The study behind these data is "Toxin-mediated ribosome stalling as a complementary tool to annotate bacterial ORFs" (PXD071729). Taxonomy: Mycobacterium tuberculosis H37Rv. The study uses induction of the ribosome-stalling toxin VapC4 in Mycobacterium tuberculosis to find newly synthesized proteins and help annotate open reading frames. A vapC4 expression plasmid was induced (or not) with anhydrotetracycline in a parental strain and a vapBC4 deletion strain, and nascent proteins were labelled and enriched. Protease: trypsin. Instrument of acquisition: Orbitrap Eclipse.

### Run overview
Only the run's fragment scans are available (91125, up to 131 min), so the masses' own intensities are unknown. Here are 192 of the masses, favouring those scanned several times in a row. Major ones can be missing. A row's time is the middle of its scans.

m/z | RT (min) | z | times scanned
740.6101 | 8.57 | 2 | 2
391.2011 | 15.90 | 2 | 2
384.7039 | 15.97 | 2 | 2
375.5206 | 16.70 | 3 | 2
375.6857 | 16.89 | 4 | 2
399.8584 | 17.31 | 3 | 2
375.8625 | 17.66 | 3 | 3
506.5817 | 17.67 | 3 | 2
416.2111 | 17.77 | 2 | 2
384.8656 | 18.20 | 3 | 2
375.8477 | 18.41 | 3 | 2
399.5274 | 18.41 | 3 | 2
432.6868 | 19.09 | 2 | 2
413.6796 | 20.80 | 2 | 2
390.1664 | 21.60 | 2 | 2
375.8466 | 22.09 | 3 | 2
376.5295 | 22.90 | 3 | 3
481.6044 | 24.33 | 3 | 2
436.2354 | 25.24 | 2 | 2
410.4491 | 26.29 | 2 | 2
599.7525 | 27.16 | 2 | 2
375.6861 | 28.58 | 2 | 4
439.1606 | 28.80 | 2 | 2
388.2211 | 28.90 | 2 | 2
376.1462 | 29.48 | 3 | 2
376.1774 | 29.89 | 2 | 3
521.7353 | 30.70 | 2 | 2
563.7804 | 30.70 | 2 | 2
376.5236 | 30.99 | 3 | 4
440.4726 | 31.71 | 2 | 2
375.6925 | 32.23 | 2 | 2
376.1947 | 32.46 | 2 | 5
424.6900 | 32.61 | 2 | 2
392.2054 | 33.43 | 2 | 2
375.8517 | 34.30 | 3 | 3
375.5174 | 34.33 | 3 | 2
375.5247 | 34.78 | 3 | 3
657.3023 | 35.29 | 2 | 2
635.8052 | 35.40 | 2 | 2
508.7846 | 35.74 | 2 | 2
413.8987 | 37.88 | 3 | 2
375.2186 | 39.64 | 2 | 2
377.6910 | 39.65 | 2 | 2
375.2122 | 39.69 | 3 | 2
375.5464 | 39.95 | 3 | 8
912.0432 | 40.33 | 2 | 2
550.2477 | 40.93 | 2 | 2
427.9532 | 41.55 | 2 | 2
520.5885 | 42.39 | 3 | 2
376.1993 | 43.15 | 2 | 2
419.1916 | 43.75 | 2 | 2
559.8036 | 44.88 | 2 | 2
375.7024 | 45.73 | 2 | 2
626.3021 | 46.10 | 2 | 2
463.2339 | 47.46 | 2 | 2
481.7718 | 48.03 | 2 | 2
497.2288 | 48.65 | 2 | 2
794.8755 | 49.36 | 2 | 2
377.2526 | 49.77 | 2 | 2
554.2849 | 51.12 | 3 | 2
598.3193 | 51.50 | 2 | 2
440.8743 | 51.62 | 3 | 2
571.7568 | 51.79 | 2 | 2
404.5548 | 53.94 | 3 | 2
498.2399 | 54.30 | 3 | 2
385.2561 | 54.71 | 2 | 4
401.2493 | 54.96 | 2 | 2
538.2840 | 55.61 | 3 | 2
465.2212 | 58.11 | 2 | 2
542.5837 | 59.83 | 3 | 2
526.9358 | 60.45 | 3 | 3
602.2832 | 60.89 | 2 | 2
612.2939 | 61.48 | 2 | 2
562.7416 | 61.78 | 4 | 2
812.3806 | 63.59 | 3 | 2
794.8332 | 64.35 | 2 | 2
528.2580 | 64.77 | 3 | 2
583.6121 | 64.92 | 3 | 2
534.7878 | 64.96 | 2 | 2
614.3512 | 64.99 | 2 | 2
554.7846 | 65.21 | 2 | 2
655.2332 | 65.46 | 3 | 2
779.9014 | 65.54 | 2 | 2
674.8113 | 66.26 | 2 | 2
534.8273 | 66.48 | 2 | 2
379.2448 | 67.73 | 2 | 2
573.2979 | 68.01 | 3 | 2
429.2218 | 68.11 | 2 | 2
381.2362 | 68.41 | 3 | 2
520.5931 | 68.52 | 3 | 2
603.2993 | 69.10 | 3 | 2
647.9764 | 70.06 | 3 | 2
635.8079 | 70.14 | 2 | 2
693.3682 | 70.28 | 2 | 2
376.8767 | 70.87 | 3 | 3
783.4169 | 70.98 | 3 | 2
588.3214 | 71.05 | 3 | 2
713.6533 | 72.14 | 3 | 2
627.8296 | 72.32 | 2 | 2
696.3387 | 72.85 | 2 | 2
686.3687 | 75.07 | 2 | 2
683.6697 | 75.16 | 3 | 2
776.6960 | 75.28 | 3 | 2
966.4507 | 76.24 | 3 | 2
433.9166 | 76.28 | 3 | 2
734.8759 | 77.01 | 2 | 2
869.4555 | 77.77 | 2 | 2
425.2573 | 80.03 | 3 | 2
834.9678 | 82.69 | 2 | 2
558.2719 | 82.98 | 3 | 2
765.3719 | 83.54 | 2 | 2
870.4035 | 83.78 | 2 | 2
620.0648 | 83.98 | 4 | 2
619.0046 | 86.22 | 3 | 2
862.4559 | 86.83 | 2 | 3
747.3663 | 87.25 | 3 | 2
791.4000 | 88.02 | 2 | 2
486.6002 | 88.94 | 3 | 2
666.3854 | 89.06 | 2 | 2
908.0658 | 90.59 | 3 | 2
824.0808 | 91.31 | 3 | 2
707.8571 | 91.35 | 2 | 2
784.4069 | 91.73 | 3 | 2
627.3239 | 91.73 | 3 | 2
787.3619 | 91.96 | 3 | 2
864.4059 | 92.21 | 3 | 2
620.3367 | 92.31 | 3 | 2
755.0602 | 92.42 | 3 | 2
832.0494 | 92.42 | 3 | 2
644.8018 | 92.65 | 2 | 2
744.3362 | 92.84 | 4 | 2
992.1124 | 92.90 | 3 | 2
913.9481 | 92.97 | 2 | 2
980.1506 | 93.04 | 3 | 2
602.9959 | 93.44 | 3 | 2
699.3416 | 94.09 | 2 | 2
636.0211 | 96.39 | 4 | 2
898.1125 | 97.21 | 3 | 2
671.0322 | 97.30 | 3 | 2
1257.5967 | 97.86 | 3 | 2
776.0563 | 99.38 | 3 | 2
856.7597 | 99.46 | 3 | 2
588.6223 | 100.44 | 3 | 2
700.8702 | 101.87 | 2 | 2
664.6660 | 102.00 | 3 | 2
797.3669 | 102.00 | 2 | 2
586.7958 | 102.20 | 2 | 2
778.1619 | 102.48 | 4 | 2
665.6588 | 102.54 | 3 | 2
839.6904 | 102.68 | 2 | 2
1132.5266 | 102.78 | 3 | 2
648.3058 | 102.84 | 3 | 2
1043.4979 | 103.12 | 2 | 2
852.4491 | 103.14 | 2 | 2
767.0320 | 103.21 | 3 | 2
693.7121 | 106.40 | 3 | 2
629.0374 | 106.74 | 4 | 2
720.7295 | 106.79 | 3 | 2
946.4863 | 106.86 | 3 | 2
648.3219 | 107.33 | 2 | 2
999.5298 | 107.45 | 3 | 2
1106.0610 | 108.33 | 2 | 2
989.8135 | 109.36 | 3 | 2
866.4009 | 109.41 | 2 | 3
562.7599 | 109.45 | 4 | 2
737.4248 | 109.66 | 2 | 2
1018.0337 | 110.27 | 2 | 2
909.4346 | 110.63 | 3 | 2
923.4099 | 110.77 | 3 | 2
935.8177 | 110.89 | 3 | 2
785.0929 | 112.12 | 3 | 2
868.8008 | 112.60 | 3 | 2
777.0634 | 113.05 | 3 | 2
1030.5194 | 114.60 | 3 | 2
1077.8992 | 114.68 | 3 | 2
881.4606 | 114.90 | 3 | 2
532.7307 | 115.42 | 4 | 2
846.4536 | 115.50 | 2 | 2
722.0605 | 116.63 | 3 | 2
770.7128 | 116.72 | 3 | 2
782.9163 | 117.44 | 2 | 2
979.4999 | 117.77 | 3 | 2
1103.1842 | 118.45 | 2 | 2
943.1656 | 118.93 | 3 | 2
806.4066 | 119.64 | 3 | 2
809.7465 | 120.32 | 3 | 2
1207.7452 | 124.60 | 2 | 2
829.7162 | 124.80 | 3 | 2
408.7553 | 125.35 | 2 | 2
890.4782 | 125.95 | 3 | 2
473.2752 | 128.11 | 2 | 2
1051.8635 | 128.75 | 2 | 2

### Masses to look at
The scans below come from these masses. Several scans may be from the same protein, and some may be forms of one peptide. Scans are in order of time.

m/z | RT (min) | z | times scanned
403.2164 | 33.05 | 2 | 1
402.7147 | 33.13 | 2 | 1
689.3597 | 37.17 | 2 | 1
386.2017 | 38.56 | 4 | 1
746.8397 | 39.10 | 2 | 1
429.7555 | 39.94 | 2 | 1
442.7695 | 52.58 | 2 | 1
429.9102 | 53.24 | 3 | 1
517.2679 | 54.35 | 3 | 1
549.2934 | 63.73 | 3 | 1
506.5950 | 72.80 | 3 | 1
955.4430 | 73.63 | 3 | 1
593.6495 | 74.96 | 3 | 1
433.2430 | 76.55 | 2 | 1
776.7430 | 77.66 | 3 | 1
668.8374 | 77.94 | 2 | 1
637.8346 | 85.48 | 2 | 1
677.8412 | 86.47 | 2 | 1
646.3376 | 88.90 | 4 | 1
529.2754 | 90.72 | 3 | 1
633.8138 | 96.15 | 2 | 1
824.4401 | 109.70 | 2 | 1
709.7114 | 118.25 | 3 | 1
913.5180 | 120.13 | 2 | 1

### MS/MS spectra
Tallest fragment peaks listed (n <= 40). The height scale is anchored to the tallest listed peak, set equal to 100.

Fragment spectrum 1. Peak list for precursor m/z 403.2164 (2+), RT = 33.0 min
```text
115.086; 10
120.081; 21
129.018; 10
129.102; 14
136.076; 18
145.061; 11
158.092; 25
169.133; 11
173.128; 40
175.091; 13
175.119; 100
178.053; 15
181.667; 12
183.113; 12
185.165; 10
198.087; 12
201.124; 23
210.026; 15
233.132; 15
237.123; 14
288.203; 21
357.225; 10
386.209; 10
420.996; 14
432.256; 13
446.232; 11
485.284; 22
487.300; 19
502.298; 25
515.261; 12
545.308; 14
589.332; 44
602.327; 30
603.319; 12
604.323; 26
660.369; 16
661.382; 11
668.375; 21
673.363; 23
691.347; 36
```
Proposed peptides:
* GSASVLDR at M+1: 0.98
Protein: carbonic anhydrase (Rv3273, P96878)
Ion assignments:
175.12: y1
589.33: y5
502.30: y4
158.09: y1-NH3
660.37: y6
198.09: b3-H2O
145.06: b2

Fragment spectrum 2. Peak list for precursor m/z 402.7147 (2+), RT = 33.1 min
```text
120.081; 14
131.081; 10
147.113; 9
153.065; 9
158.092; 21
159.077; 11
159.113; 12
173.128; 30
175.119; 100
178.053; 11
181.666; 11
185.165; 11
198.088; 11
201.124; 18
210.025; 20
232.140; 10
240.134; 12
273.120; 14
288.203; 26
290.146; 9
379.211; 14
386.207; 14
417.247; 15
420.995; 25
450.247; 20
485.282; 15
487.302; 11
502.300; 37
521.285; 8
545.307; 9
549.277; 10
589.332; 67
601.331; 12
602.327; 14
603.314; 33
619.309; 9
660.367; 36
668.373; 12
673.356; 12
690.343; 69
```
Proposed peptides:
* GSASVLDR: 0.95
Protein: carbonic anhydrase (Rv3273, P96878)
Ion assignments:
175.12: y1
589.33: y5
502.30: y4
660.37: y6
158.09: y1-NH3
273.12: y2-NH3
386.21: y3-NH3
198.09: b3-H2O
290.15: y2

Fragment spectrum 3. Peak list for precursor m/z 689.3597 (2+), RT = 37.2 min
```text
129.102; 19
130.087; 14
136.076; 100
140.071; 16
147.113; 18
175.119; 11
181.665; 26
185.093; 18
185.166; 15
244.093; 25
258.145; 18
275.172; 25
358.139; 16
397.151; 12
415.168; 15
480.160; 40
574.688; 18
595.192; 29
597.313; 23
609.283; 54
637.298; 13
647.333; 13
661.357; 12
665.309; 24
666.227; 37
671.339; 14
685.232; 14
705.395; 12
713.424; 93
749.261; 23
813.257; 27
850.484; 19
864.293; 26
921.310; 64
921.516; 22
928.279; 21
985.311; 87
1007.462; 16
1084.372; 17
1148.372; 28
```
Proposed peptides:
* DQNVAHPPASTIK: 0.99
Protein: D-alanyl-D-alanine carboxypeptidase DacB2 (dacB2, I6Y204)
Ion assignments:
713.42: y7
244.09: b2
665.31: b6
921.52: y9
850.48: y8
129.10: y1-H2O
147.11: y1
358.14: b3
130.09: y1-NH3

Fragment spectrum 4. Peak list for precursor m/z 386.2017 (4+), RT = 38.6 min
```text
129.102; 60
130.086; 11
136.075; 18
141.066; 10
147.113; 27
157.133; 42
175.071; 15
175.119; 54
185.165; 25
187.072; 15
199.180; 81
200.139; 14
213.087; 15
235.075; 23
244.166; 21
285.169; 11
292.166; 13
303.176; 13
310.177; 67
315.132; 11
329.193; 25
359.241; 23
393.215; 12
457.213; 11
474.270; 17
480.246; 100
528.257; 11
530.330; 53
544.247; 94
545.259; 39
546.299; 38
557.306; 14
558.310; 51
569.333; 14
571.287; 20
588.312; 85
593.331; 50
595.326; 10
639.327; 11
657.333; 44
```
Proposed peptides: no peptide assigned

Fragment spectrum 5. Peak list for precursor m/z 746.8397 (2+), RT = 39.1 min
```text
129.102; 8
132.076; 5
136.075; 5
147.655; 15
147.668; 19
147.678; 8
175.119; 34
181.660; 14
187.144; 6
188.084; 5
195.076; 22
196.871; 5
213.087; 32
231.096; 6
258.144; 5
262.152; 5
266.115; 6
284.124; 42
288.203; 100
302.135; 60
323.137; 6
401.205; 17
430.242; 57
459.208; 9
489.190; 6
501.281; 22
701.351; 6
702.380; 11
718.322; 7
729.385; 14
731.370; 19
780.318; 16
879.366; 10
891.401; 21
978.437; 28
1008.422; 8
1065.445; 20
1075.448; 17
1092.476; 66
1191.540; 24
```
Proposed peptides:
* (ac)-STAVNSC(cam)TEAPASR: 0.99
Protein: carbonic anhydrase (Rv3273, P96878)
Ion assignments:
1092.48: y10
302.14: b3
430.24: y4
284.12: b3-H2O
175.12: y1
213.09: b2-H2O
978.44: y9
1191.54: y11
501.28: y5
891.40: y8
731.37: y7
401.21: b4
1075.45: y10-NH3
231.10: b2
262.15: y2

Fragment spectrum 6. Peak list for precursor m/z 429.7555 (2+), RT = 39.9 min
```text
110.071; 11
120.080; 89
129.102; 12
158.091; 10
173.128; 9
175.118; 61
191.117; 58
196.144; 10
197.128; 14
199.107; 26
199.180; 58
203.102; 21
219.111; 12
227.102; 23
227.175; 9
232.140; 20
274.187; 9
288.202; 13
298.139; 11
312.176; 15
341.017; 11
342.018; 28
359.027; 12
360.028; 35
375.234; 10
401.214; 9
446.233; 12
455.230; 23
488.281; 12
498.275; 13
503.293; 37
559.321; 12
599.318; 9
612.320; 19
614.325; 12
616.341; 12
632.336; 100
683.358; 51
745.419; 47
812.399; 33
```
Proposed peptides:
* LLEQTVR: 0.99
Protein: Putative diacyglycerol O-acyltransferase Rv1425 (Rv1425, P9WKC1)
Ion assignments:
632.34: y5
175.12: y1
199.18: a2
745.42: y6
503.29: y4
614.33: y5-H2O
375.23: y3
158.09: y1-NH3
227.18: b2
274.19: y2
Probable co-eluting peptide: AFGTPEANSVHR/3 at m/z 429.21, with b2 219.11, y2 312.18, y4 498.28, y5 612.32, y6 683.36, y7 812.40

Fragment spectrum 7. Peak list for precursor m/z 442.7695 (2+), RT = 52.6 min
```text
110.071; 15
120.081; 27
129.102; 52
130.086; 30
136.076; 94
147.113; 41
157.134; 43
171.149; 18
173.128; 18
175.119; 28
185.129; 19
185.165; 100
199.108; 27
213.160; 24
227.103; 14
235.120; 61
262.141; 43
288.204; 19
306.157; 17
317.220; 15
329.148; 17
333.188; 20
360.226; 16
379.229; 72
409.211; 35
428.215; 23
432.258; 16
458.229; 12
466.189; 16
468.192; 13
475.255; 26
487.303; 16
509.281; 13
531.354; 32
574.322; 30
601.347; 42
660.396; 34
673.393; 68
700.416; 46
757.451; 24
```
Proposed peptides:
* ALVNAQLR: 0.99
Protein: Putative diacyglycerol O-acyltransferase Rv3480c (Rv3480c, P9WKA7) (or a close relative)
Ion assignments:
700.42: y6
157.13: a2
601.35: y5
175.12: y1
288.20: y2
185.13: b2
487.30: y4
Probable co-eluting peptide: LVVVDNVK/2 at m/z 443.27, with y1 147.11, b2 213.16, y3 360.23, y4 475.26, y5 574.32, y6 673.39

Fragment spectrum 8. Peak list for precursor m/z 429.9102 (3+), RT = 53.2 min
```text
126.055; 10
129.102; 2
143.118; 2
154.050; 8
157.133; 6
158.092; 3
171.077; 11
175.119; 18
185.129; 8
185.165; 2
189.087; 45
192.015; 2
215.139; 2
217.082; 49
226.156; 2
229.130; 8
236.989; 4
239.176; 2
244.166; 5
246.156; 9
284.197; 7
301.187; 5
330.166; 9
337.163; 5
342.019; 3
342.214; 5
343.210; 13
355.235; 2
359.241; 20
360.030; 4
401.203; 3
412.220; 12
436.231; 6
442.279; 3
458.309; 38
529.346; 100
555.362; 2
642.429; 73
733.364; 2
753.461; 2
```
Proposed peptides:
* AQHVPAELVPAR: 0.90
Protein: Probable copper-exporting P-type ATPase V (ctpV, P9WPS3)
Ion assignments:
175.12: y1
343.21: y3
246.16: y2
229.13: y2-NH3
436.23: b4
337.16: b3
158.09: y1-NH3
442.28: y4
733.36: b7
555.36: y5
Probable co-eluting peptide: SEIAVIAR/2 at m/z 429.76, with b2 217.08, b3 330.17, y3 359.24, b4 401.20, y4 458.31, y5 529.35, y6 642.43

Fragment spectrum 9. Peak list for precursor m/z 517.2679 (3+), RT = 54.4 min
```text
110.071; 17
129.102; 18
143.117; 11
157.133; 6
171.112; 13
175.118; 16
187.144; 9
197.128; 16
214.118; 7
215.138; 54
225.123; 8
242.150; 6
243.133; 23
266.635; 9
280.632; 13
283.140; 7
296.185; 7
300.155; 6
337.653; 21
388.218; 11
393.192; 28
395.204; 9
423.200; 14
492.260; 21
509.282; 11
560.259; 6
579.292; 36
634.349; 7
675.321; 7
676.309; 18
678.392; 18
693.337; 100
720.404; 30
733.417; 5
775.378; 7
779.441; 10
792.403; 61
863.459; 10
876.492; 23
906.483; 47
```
Proposed peptides:
* HGEVHNPTGILYGR: 0.99
Protein: Uncharacterized protein Rv0525 (Rv0525, O06391) (or a close relative)
Ion assignments:
876.49: y8
337.65: b6^2
678.39: y6
110.07: Imm-H
175.12: y1
423.20: b4
280.63: b5^2
779.44: y7
395.20: y3
560.26: b5

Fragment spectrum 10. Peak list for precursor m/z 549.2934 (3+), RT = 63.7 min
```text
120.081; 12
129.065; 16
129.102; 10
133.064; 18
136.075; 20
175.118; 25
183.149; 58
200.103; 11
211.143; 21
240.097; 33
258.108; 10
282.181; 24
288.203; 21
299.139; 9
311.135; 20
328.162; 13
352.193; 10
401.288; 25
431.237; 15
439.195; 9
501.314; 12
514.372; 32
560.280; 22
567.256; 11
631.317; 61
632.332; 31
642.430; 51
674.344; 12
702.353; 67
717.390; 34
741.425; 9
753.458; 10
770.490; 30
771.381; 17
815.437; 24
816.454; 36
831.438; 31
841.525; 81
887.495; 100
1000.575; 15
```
Proposed peptides:
* KSTPFAAQLAAENAAR: 0.99
Protein: Small ribosomal subunit protein uS11 (rpsK, P9WH65)
Ion assignments:
702.35: y7
631.32: y6
831.44: b8
175.12: y1
815.44: y8
560.28: y5
431.24: y4
120.08: Imm-F
352.19: b7^2

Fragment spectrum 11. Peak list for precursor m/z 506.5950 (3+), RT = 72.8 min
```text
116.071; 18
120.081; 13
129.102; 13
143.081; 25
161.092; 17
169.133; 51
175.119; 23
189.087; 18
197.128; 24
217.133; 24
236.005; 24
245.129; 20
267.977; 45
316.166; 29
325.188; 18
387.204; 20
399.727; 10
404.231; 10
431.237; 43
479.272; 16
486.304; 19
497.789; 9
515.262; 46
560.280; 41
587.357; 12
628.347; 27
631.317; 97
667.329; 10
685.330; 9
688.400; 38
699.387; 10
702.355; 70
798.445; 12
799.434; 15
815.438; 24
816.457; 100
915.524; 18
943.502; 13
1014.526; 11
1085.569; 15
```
Against scan 10, this peptide measures about 128.10 Da lighter. Shared peaks include that scan's y1, y4, y5, y6, y7 and y8.
Proposed peptides:
* STPFAAQLAAENAAR: 0.99
Protein: Small ribosomal subunit protein uS11 (rpsK, P9WH65)
Ion assignments:
631.32: y6
702.36: y7
515.26: internal-PFAAQ
431.24: y4
560.28: y5
316.17: y6^2
628.35: internal-PFAAQL
815.44: y8
175.12: y1
387.20: internal-PFAA
189.09: b2
161.09: a2
1085.57: y11
120.08: Imm-F
943.50: y9
1014.53: y10
685.33: b7-H2O

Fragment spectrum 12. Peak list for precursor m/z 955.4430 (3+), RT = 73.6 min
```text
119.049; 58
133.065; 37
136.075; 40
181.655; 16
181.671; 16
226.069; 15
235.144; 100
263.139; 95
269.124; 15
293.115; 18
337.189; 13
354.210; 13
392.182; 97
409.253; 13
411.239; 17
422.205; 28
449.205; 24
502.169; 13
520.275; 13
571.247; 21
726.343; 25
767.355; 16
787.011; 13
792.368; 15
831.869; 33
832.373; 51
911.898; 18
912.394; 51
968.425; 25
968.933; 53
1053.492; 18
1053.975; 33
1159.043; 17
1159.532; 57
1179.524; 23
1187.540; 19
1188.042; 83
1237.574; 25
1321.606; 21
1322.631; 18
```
Proposed peptides:
* VYEVGPNGIIC(cam)PDEPADRPVDHESAQ: 0.90
Protein: carbonic anhydrase (Rv3273, P96878)
Ion assignments:
235.14: a2
392.18: b3
263.14: b2
968.93: y17^2 13C
832.37: y15^2 13C
136.08: Imm-Y
831.87: y15^2
968.43: y17^2
449.21: internal-YEVG
571.25: y5
1321.61: y12
1187.54: y22^2
1053.49: y19^2
911.90: y16^2
1159.04: y21^2
269.12: internal-GPN

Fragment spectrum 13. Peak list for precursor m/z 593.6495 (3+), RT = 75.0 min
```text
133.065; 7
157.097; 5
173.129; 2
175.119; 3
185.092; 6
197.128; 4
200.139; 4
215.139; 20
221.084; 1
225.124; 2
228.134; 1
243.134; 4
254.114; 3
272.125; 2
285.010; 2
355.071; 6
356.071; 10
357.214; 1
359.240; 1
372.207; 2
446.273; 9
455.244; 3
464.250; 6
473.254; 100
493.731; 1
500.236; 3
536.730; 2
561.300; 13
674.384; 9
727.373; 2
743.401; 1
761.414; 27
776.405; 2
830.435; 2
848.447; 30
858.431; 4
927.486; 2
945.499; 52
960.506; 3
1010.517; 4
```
Proposed peptides:
* NLVGSVQAPHC(cam)ILNTR: 0.90
Protein: Putative diacyglycerol O-acyltransferase Rv3480c (Rv3480c, P9WKA7) (or a close relative)
Ion assignments:
848.45: b9-H2O
1010.52: y8
200.14: a2
175.12: y1
776.41: y6
228.13: b2
Probable co-eluting peptide: ELPSSLDSALR/2 at m/z 594.32, with b2 243.13, y3 359.24, y4 446.27, y5 561.30, y6 674.38, y7 761.41, y9 945.50

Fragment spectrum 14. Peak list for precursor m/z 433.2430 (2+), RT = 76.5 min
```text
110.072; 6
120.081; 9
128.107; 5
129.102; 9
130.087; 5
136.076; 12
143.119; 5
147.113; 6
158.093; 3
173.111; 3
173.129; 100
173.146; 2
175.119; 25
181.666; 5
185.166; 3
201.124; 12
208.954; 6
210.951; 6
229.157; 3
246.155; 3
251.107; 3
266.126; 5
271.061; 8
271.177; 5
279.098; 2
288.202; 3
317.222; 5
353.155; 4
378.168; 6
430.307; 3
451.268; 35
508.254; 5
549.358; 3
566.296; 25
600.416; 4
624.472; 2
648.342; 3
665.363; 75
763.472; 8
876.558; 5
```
Proposed peptides:
* SIVDYLR: 0.99
Protein: Conserved protein (Rv0293c, O53697)
Ion assignments:
173.13: a2
665.36: y5
451.27: y3
175.12: y1
566.30: y4
136.08: Imm-Y
201.12: b2
378.17: internal-VDY
271.18: y2-NH3
648.34: y5-NH3
288.20: y2
158.09: y1-NH3
279.10: internal-DY

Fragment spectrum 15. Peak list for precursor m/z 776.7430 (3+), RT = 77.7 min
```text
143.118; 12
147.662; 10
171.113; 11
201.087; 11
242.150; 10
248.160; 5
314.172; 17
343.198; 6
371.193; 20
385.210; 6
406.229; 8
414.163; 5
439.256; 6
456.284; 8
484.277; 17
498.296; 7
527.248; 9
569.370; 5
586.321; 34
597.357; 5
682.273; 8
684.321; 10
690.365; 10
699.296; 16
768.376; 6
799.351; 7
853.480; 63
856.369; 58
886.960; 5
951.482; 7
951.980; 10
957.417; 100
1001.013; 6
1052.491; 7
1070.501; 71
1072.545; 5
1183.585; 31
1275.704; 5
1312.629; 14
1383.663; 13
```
Proposed peptides:
* LAAAVESGSEHPIGAAIVAAAHER at M+1: 0.60
* none of these: 0.40
Protein: Probable copper-exporting P-type ATPase V (ctpV, P9WPS3), if the peptide is right
Ion assignments:
951.98: y19^2 13C
951.48: y19^2
1052.49: b11
1001.01: y20^2
768.38: b9-H2O
1275.70: y13
886.96: y18^2

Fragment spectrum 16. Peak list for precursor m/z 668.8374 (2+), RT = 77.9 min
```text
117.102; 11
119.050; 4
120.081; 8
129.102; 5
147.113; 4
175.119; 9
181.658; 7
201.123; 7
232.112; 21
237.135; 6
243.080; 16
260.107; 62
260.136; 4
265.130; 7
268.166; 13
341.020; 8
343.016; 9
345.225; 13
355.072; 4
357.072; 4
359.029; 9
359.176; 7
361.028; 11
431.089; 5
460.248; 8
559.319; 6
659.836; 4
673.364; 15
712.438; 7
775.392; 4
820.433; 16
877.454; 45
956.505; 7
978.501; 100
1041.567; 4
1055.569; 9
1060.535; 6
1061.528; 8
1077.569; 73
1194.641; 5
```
Proposed peptides:
* VC(cam)VTGFNVDAVR: 0.99
Protein: Probable copper-exporting P-type ATPase V (ctpV, P9WPS3)
Ion assignments:
978.50: y9
1077.57: y10
260.11: b2
877.45: y8
232.11: a2
820.43: y7
673.36: y6
345.23: y3
175.12: y1
460.25: y4
120.08: Imm-F
359.18: b3
201.12: internal-VT
1060.54: y10-NH3
559.32: y5
659.84: precursor-H2O^2

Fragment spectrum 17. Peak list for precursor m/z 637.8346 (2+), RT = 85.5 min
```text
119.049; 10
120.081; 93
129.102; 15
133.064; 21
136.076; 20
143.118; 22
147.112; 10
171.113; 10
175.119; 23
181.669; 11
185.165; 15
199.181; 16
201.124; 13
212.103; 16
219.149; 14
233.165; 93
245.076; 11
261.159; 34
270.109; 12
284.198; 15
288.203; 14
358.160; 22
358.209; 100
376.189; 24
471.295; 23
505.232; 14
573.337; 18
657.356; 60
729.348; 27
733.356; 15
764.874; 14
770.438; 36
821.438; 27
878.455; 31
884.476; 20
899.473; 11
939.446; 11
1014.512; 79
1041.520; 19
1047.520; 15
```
Proposed peptides:
* FLDELGELPNK: 0.99
Protein: Putative diacyglycerol O-acyltransferase Rv3480c (Rv3480c, P9WKA7) (or a close relative)
Ion assignments:
358.21: y3
120.08: Imm-F
233.17: a2
1014.51: b9
657.36: y6
770.44: y7
261.16: b2
376.19: b3
471.30: y4
358.16: internal-LDE
212.10: internal-PN
129.10: y1-H2O
505.23: b4
245.08: internal-DE
899.47: y8
147.11: y1
Probable co-eluting peptide: GILVAPGDFYGPGGAQHVR/3 at m/z 637.67, with b2 171.11, y1 175.12, b3 284.20, y8 821.44, y9 878.46, y10 1041.52

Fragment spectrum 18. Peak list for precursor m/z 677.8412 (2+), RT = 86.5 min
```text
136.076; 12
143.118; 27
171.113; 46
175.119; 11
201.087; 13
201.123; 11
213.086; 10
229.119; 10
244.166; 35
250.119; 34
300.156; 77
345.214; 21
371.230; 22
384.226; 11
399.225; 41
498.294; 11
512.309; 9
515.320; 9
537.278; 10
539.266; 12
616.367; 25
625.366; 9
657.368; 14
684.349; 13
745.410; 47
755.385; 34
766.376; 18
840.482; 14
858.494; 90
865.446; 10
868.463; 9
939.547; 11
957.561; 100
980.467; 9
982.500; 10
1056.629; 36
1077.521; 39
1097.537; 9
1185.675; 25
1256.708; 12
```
Proposed peptides:
* GTVDNIAFASGFR: 0.90
Protein: Conserved protein (Rv0293c, O53697)
Ion assignments:
755.39: y7
684.35: y6
175.12: y1
537.28: y5
982.50: y9
1097.54: y10
868.46: y8
Probable co-eluting peptide: VAEVVLETLGTPK/2 at m/z 678.39, with b2 171.11, y2 244.17, b3 300.16, y3 345.21, b4 399.23, b5 498.29, y5 515.32, y6 616.37, y7 745.41, y8 858.49, y9 957.56, y10 1056.63, y11 1185.68, y12 1256.71

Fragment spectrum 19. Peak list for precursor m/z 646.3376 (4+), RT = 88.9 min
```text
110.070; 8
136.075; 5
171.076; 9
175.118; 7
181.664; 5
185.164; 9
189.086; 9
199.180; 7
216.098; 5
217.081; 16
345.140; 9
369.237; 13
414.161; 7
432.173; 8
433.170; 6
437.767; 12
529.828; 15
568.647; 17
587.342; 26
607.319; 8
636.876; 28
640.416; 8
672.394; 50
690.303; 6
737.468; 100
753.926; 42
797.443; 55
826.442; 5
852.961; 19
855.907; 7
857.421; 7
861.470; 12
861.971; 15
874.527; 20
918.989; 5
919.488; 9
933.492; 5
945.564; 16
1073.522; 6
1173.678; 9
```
Proposed peptides:
* LVDEQHLVLPDHLAAAAVEQEER: 0.60
* none of these: 0.40
Protein: Probable copper-exporting P-type ATPase V (ctpV, P9WPS3), if the peptide is right
Ion assignments:
852.96: b16-H2O^2
861.97: b16^2
185.16: a2
110.07: Imm-H
175.12: y1
1073.52: y10
690.30: y5
826.44: b15^2
Probable co-eluting peptide: TDQSYAVDIAHPPAALLR/3 at m/z 646.68, with b2 217.08, b3 345.14, b4 432.17, y6 640.42, y7 737.47, y8 874.53, y9 945.56, y11 1173.68

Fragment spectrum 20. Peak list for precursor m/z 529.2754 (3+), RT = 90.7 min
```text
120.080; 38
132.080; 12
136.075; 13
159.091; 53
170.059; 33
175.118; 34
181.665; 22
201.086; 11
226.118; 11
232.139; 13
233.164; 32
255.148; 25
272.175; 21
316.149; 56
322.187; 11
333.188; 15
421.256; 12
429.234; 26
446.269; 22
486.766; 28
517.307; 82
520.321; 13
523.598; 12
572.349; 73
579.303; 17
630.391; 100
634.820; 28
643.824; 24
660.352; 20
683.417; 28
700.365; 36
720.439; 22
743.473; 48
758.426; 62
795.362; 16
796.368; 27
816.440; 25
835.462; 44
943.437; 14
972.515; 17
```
Proposed peptides:
* WLENAHDSLVVFR: 0.99
Protein: carbonic anhydrase (Rv3273, P96878)
Ion assignments:
159.09: Imm-W
835.46: y7
120.08: Imm-F
700.37: y12^2
175.12: y1
486.77: y8^2
634.82: y11-H2O^2
643.82: y11^2
720.44: y6
272.18: a2
972.52: y8
579.30: y10^2
520.32: y4
523.60: precursor-NH3^3
421.26: y3
322.19: y2
Probable co-eluting peptide: SDLLIALGTR/2 at m/z 529.81, with b3 316.15, y3 333.19, b4 429.23, y4 446.27, y5 517.31, y6 630.39, y7 743.47

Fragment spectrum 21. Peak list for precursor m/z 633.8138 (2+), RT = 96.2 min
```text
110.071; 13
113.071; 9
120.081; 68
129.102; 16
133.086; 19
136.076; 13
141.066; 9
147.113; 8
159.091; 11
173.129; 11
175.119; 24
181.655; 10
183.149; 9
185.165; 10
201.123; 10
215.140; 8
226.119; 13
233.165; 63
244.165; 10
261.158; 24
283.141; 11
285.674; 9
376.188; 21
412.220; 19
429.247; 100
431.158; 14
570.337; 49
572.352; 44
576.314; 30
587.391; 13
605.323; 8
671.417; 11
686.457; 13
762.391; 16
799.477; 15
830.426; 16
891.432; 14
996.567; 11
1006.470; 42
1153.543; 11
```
Proposed peptides:
* LFDEWFPANK: 0.99
Protein: Conserved protein (Rv0293c, O53697)
Ion assignments:
429.25: y4
120.08: Imm-F
233.17: a2
1006.47: b8
576.31: y5
261.16: b2
376.19: b3
412.22: y4-NH3
762.39: y6
129.10: y1-H2O
891.43: y7
431.16: internal-DEW
283.14: internal-PAN
1153.54: y9
159.09: Imm-W
147.11: y1

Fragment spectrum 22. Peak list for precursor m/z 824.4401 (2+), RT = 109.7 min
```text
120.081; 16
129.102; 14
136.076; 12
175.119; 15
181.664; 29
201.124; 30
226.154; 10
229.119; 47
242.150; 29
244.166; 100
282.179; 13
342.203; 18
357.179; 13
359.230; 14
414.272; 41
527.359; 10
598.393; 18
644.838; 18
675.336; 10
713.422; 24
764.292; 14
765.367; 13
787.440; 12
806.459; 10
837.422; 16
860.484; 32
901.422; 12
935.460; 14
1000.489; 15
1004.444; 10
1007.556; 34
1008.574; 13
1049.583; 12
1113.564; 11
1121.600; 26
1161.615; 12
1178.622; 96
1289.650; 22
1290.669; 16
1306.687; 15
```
Proposed peptides:
* IDLQGNFFDAIGLPK: 0.99
Protein: carbonic anhydrase (Rv3273, P96878)
Ion assignments:
244.17: y2
1178.62: y11
229.12: b2
414.27: y4
1007.56: y9
860.48: y8
201.12: a2
242.15: internal-LQ
1121.60: y10
713.42: y7
1289.65: y12-NH3
598.39: y6
342.20: b3
644.84: y12-H2O^2
120.08: Imm-F
1306.69: y12
129.10: y1-H2O
935.46: b8
357.18: internal-DLQ
226.15: y2-H2O
527.36: y5

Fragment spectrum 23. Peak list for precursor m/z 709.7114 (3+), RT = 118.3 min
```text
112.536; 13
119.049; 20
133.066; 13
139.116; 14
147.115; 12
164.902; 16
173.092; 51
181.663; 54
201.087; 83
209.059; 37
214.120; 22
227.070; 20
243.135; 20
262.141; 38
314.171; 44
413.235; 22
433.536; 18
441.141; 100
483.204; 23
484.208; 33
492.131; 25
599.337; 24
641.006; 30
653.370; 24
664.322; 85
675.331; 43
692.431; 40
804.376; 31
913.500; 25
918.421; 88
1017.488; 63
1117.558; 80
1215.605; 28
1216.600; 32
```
Proposed peptides:
* AEIVASVLEVVVNEGDQIDK: 0.99
Protein: Biotinylated protein TB7.3 (Rv3221c, P9WPQ1)
Ion assignments:
918.42: y8
664.32: y12-NH3^2
201.09: b2
1017.49: y9
173.09: a2
314.17: b3
675.33: y6
262.14: y2
1216.60: y11 13C
804.38: y7
1215.61: y11
413.24: b4
214.12: internal-VN
243.14: internal-EI
147.12: y1

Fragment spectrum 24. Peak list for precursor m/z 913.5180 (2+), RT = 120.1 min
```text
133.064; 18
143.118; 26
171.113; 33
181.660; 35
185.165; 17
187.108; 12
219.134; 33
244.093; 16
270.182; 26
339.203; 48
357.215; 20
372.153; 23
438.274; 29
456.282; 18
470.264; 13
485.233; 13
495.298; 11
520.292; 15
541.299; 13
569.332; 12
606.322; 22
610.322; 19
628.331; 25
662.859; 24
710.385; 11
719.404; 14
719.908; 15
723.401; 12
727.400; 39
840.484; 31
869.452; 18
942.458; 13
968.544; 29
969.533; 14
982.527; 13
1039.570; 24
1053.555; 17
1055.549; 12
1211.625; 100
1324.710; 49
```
Proposed peptides:
* VAVSVGDVIQAGDLIAVIS: 0.99
Protein: Biotinylated protein TB7.3 (Rv3221c, P9WPQ1)
Ion assignments:
1211.63: b13
1324.71: b14
339.20: b4-H2O
727.40: b8
171.11: b2
219.13: y2
840.48: b9
968.54: b10
438.27: b5-H2O
270.18: b3
143.12: a2
628.33: b7
372.15: internal-QAGD
357.22: b4
610.32: b7-H2O
456.28: b5
244.09: internal-AGD
969.53: y10-NH3
187.11: internal-VS
495.30: b6-H2O

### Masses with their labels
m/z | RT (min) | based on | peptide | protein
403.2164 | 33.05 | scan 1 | GSASVLDR at M+1 | carbonic anhydrase (P96878)
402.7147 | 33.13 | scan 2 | GSASVLDR | carbonic anhydrase (P96878)
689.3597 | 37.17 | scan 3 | DQNVAHPPASTIK | dacB2
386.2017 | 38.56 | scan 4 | unknown | -
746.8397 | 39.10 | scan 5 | (ac)-STAVNSC(cam)TEAPASR | carbonic anhydrase (P96878)
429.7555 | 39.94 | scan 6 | LLEQTVR | Rv1425
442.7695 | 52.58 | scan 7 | ALVNAQLR | Rv3480c (or a close relative)
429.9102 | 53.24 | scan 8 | AQHVPAELVPAR | ctpV
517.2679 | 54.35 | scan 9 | HGEVHNPTGILYGR | Rv0525 (or a close relative)
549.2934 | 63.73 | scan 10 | KSTPFAAQLAAENAAR | rpsK
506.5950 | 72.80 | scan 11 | STPFAAQLAAENAAR | rpsK
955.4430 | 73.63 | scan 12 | VYEVGPNGIIC(cam)PDEPADRPVDHESAQ | carbonic anhydrase (P96878)
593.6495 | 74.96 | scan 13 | NLVGSVQAPHC(cam)ILNTR | Rv3480c (or a close relative)
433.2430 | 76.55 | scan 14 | SIVDYLR | Conserved protein (O53697)
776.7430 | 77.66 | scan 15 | LAAAVESGSEHPIGAAIVAAAHER at M+1 (uncertain) | ctpV, if the peptide is right
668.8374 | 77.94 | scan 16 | VC(cam)VTGFNVDAVR | ctpV
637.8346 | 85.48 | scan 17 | FLDELGELPNK | Rv3480c (or a close relative)
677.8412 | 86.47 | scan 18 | GTVDNIAFASGFR | Conserved protein (O53697)
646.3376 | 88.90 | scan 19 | LVDEQHLVLPDHLAAAAVEQEER (uncertain) | ctpV, if the peptide is right
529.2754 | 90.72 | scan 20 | WLENAHDSLVVFR | carbonic anhydrase (P96878)
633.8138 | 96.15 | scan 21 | LFDEWFPANK | Conserved protein (O53697)
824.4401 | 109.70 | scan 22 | IDLQGNFFDAIGLPK | carbonic anhydrase (P96878)
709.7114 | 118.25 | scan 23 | AEIVASVLEVVVNEGDQIDK | Rv3221c
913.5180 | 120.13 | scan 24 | VAVSVGDVIQAGDLIAVIS | Rv3221c

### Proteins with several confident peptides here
- Scans 1, 2, 5, 12, 20 and 22: 5 peptides of carbonic anhydrase (Rv3273, P96878). These scans cover residues 10-23, 232-246, 545-552, 666-678 and 739-764 of its 764 residues.
- Scans 7, 13 and 17: 3 peptides of Putative diacyglycerol O-acyltransferase Rv3480c (Rv3480c, P9WKA7). These scans cover residues 237-244, 251-266 and 309-319 of its 497 residues. Each could also come from a close relative.
- Scans 8 and 16: 2 peptides of Probable copper-exporting P-type ATPase V (ctpV, P9WPS3). These scans cover residues 3-14 and 61-72 of its 770 residues. Scans 15 and 19 may belong here too.
- Scans 10 and 11: 2 peptides of Small ribosomal subunit protein uS11 (rpsK, P9WH65). These scans cover residues 67-82 of its 139 residues.
- Scans 14, 18 and 21: 3 peptides of Conserved protein (Rv0293c, O53697). These scans cover residues 126-138, 246-252 and 296-305 of its 400 residues.
- Scans 23 and 24: 2 peptides of Biotinylated protein TB7.3 (Rv3221c, P9WPQ1). These scans cover residues 7-26 and 53-71 of its 71 residues.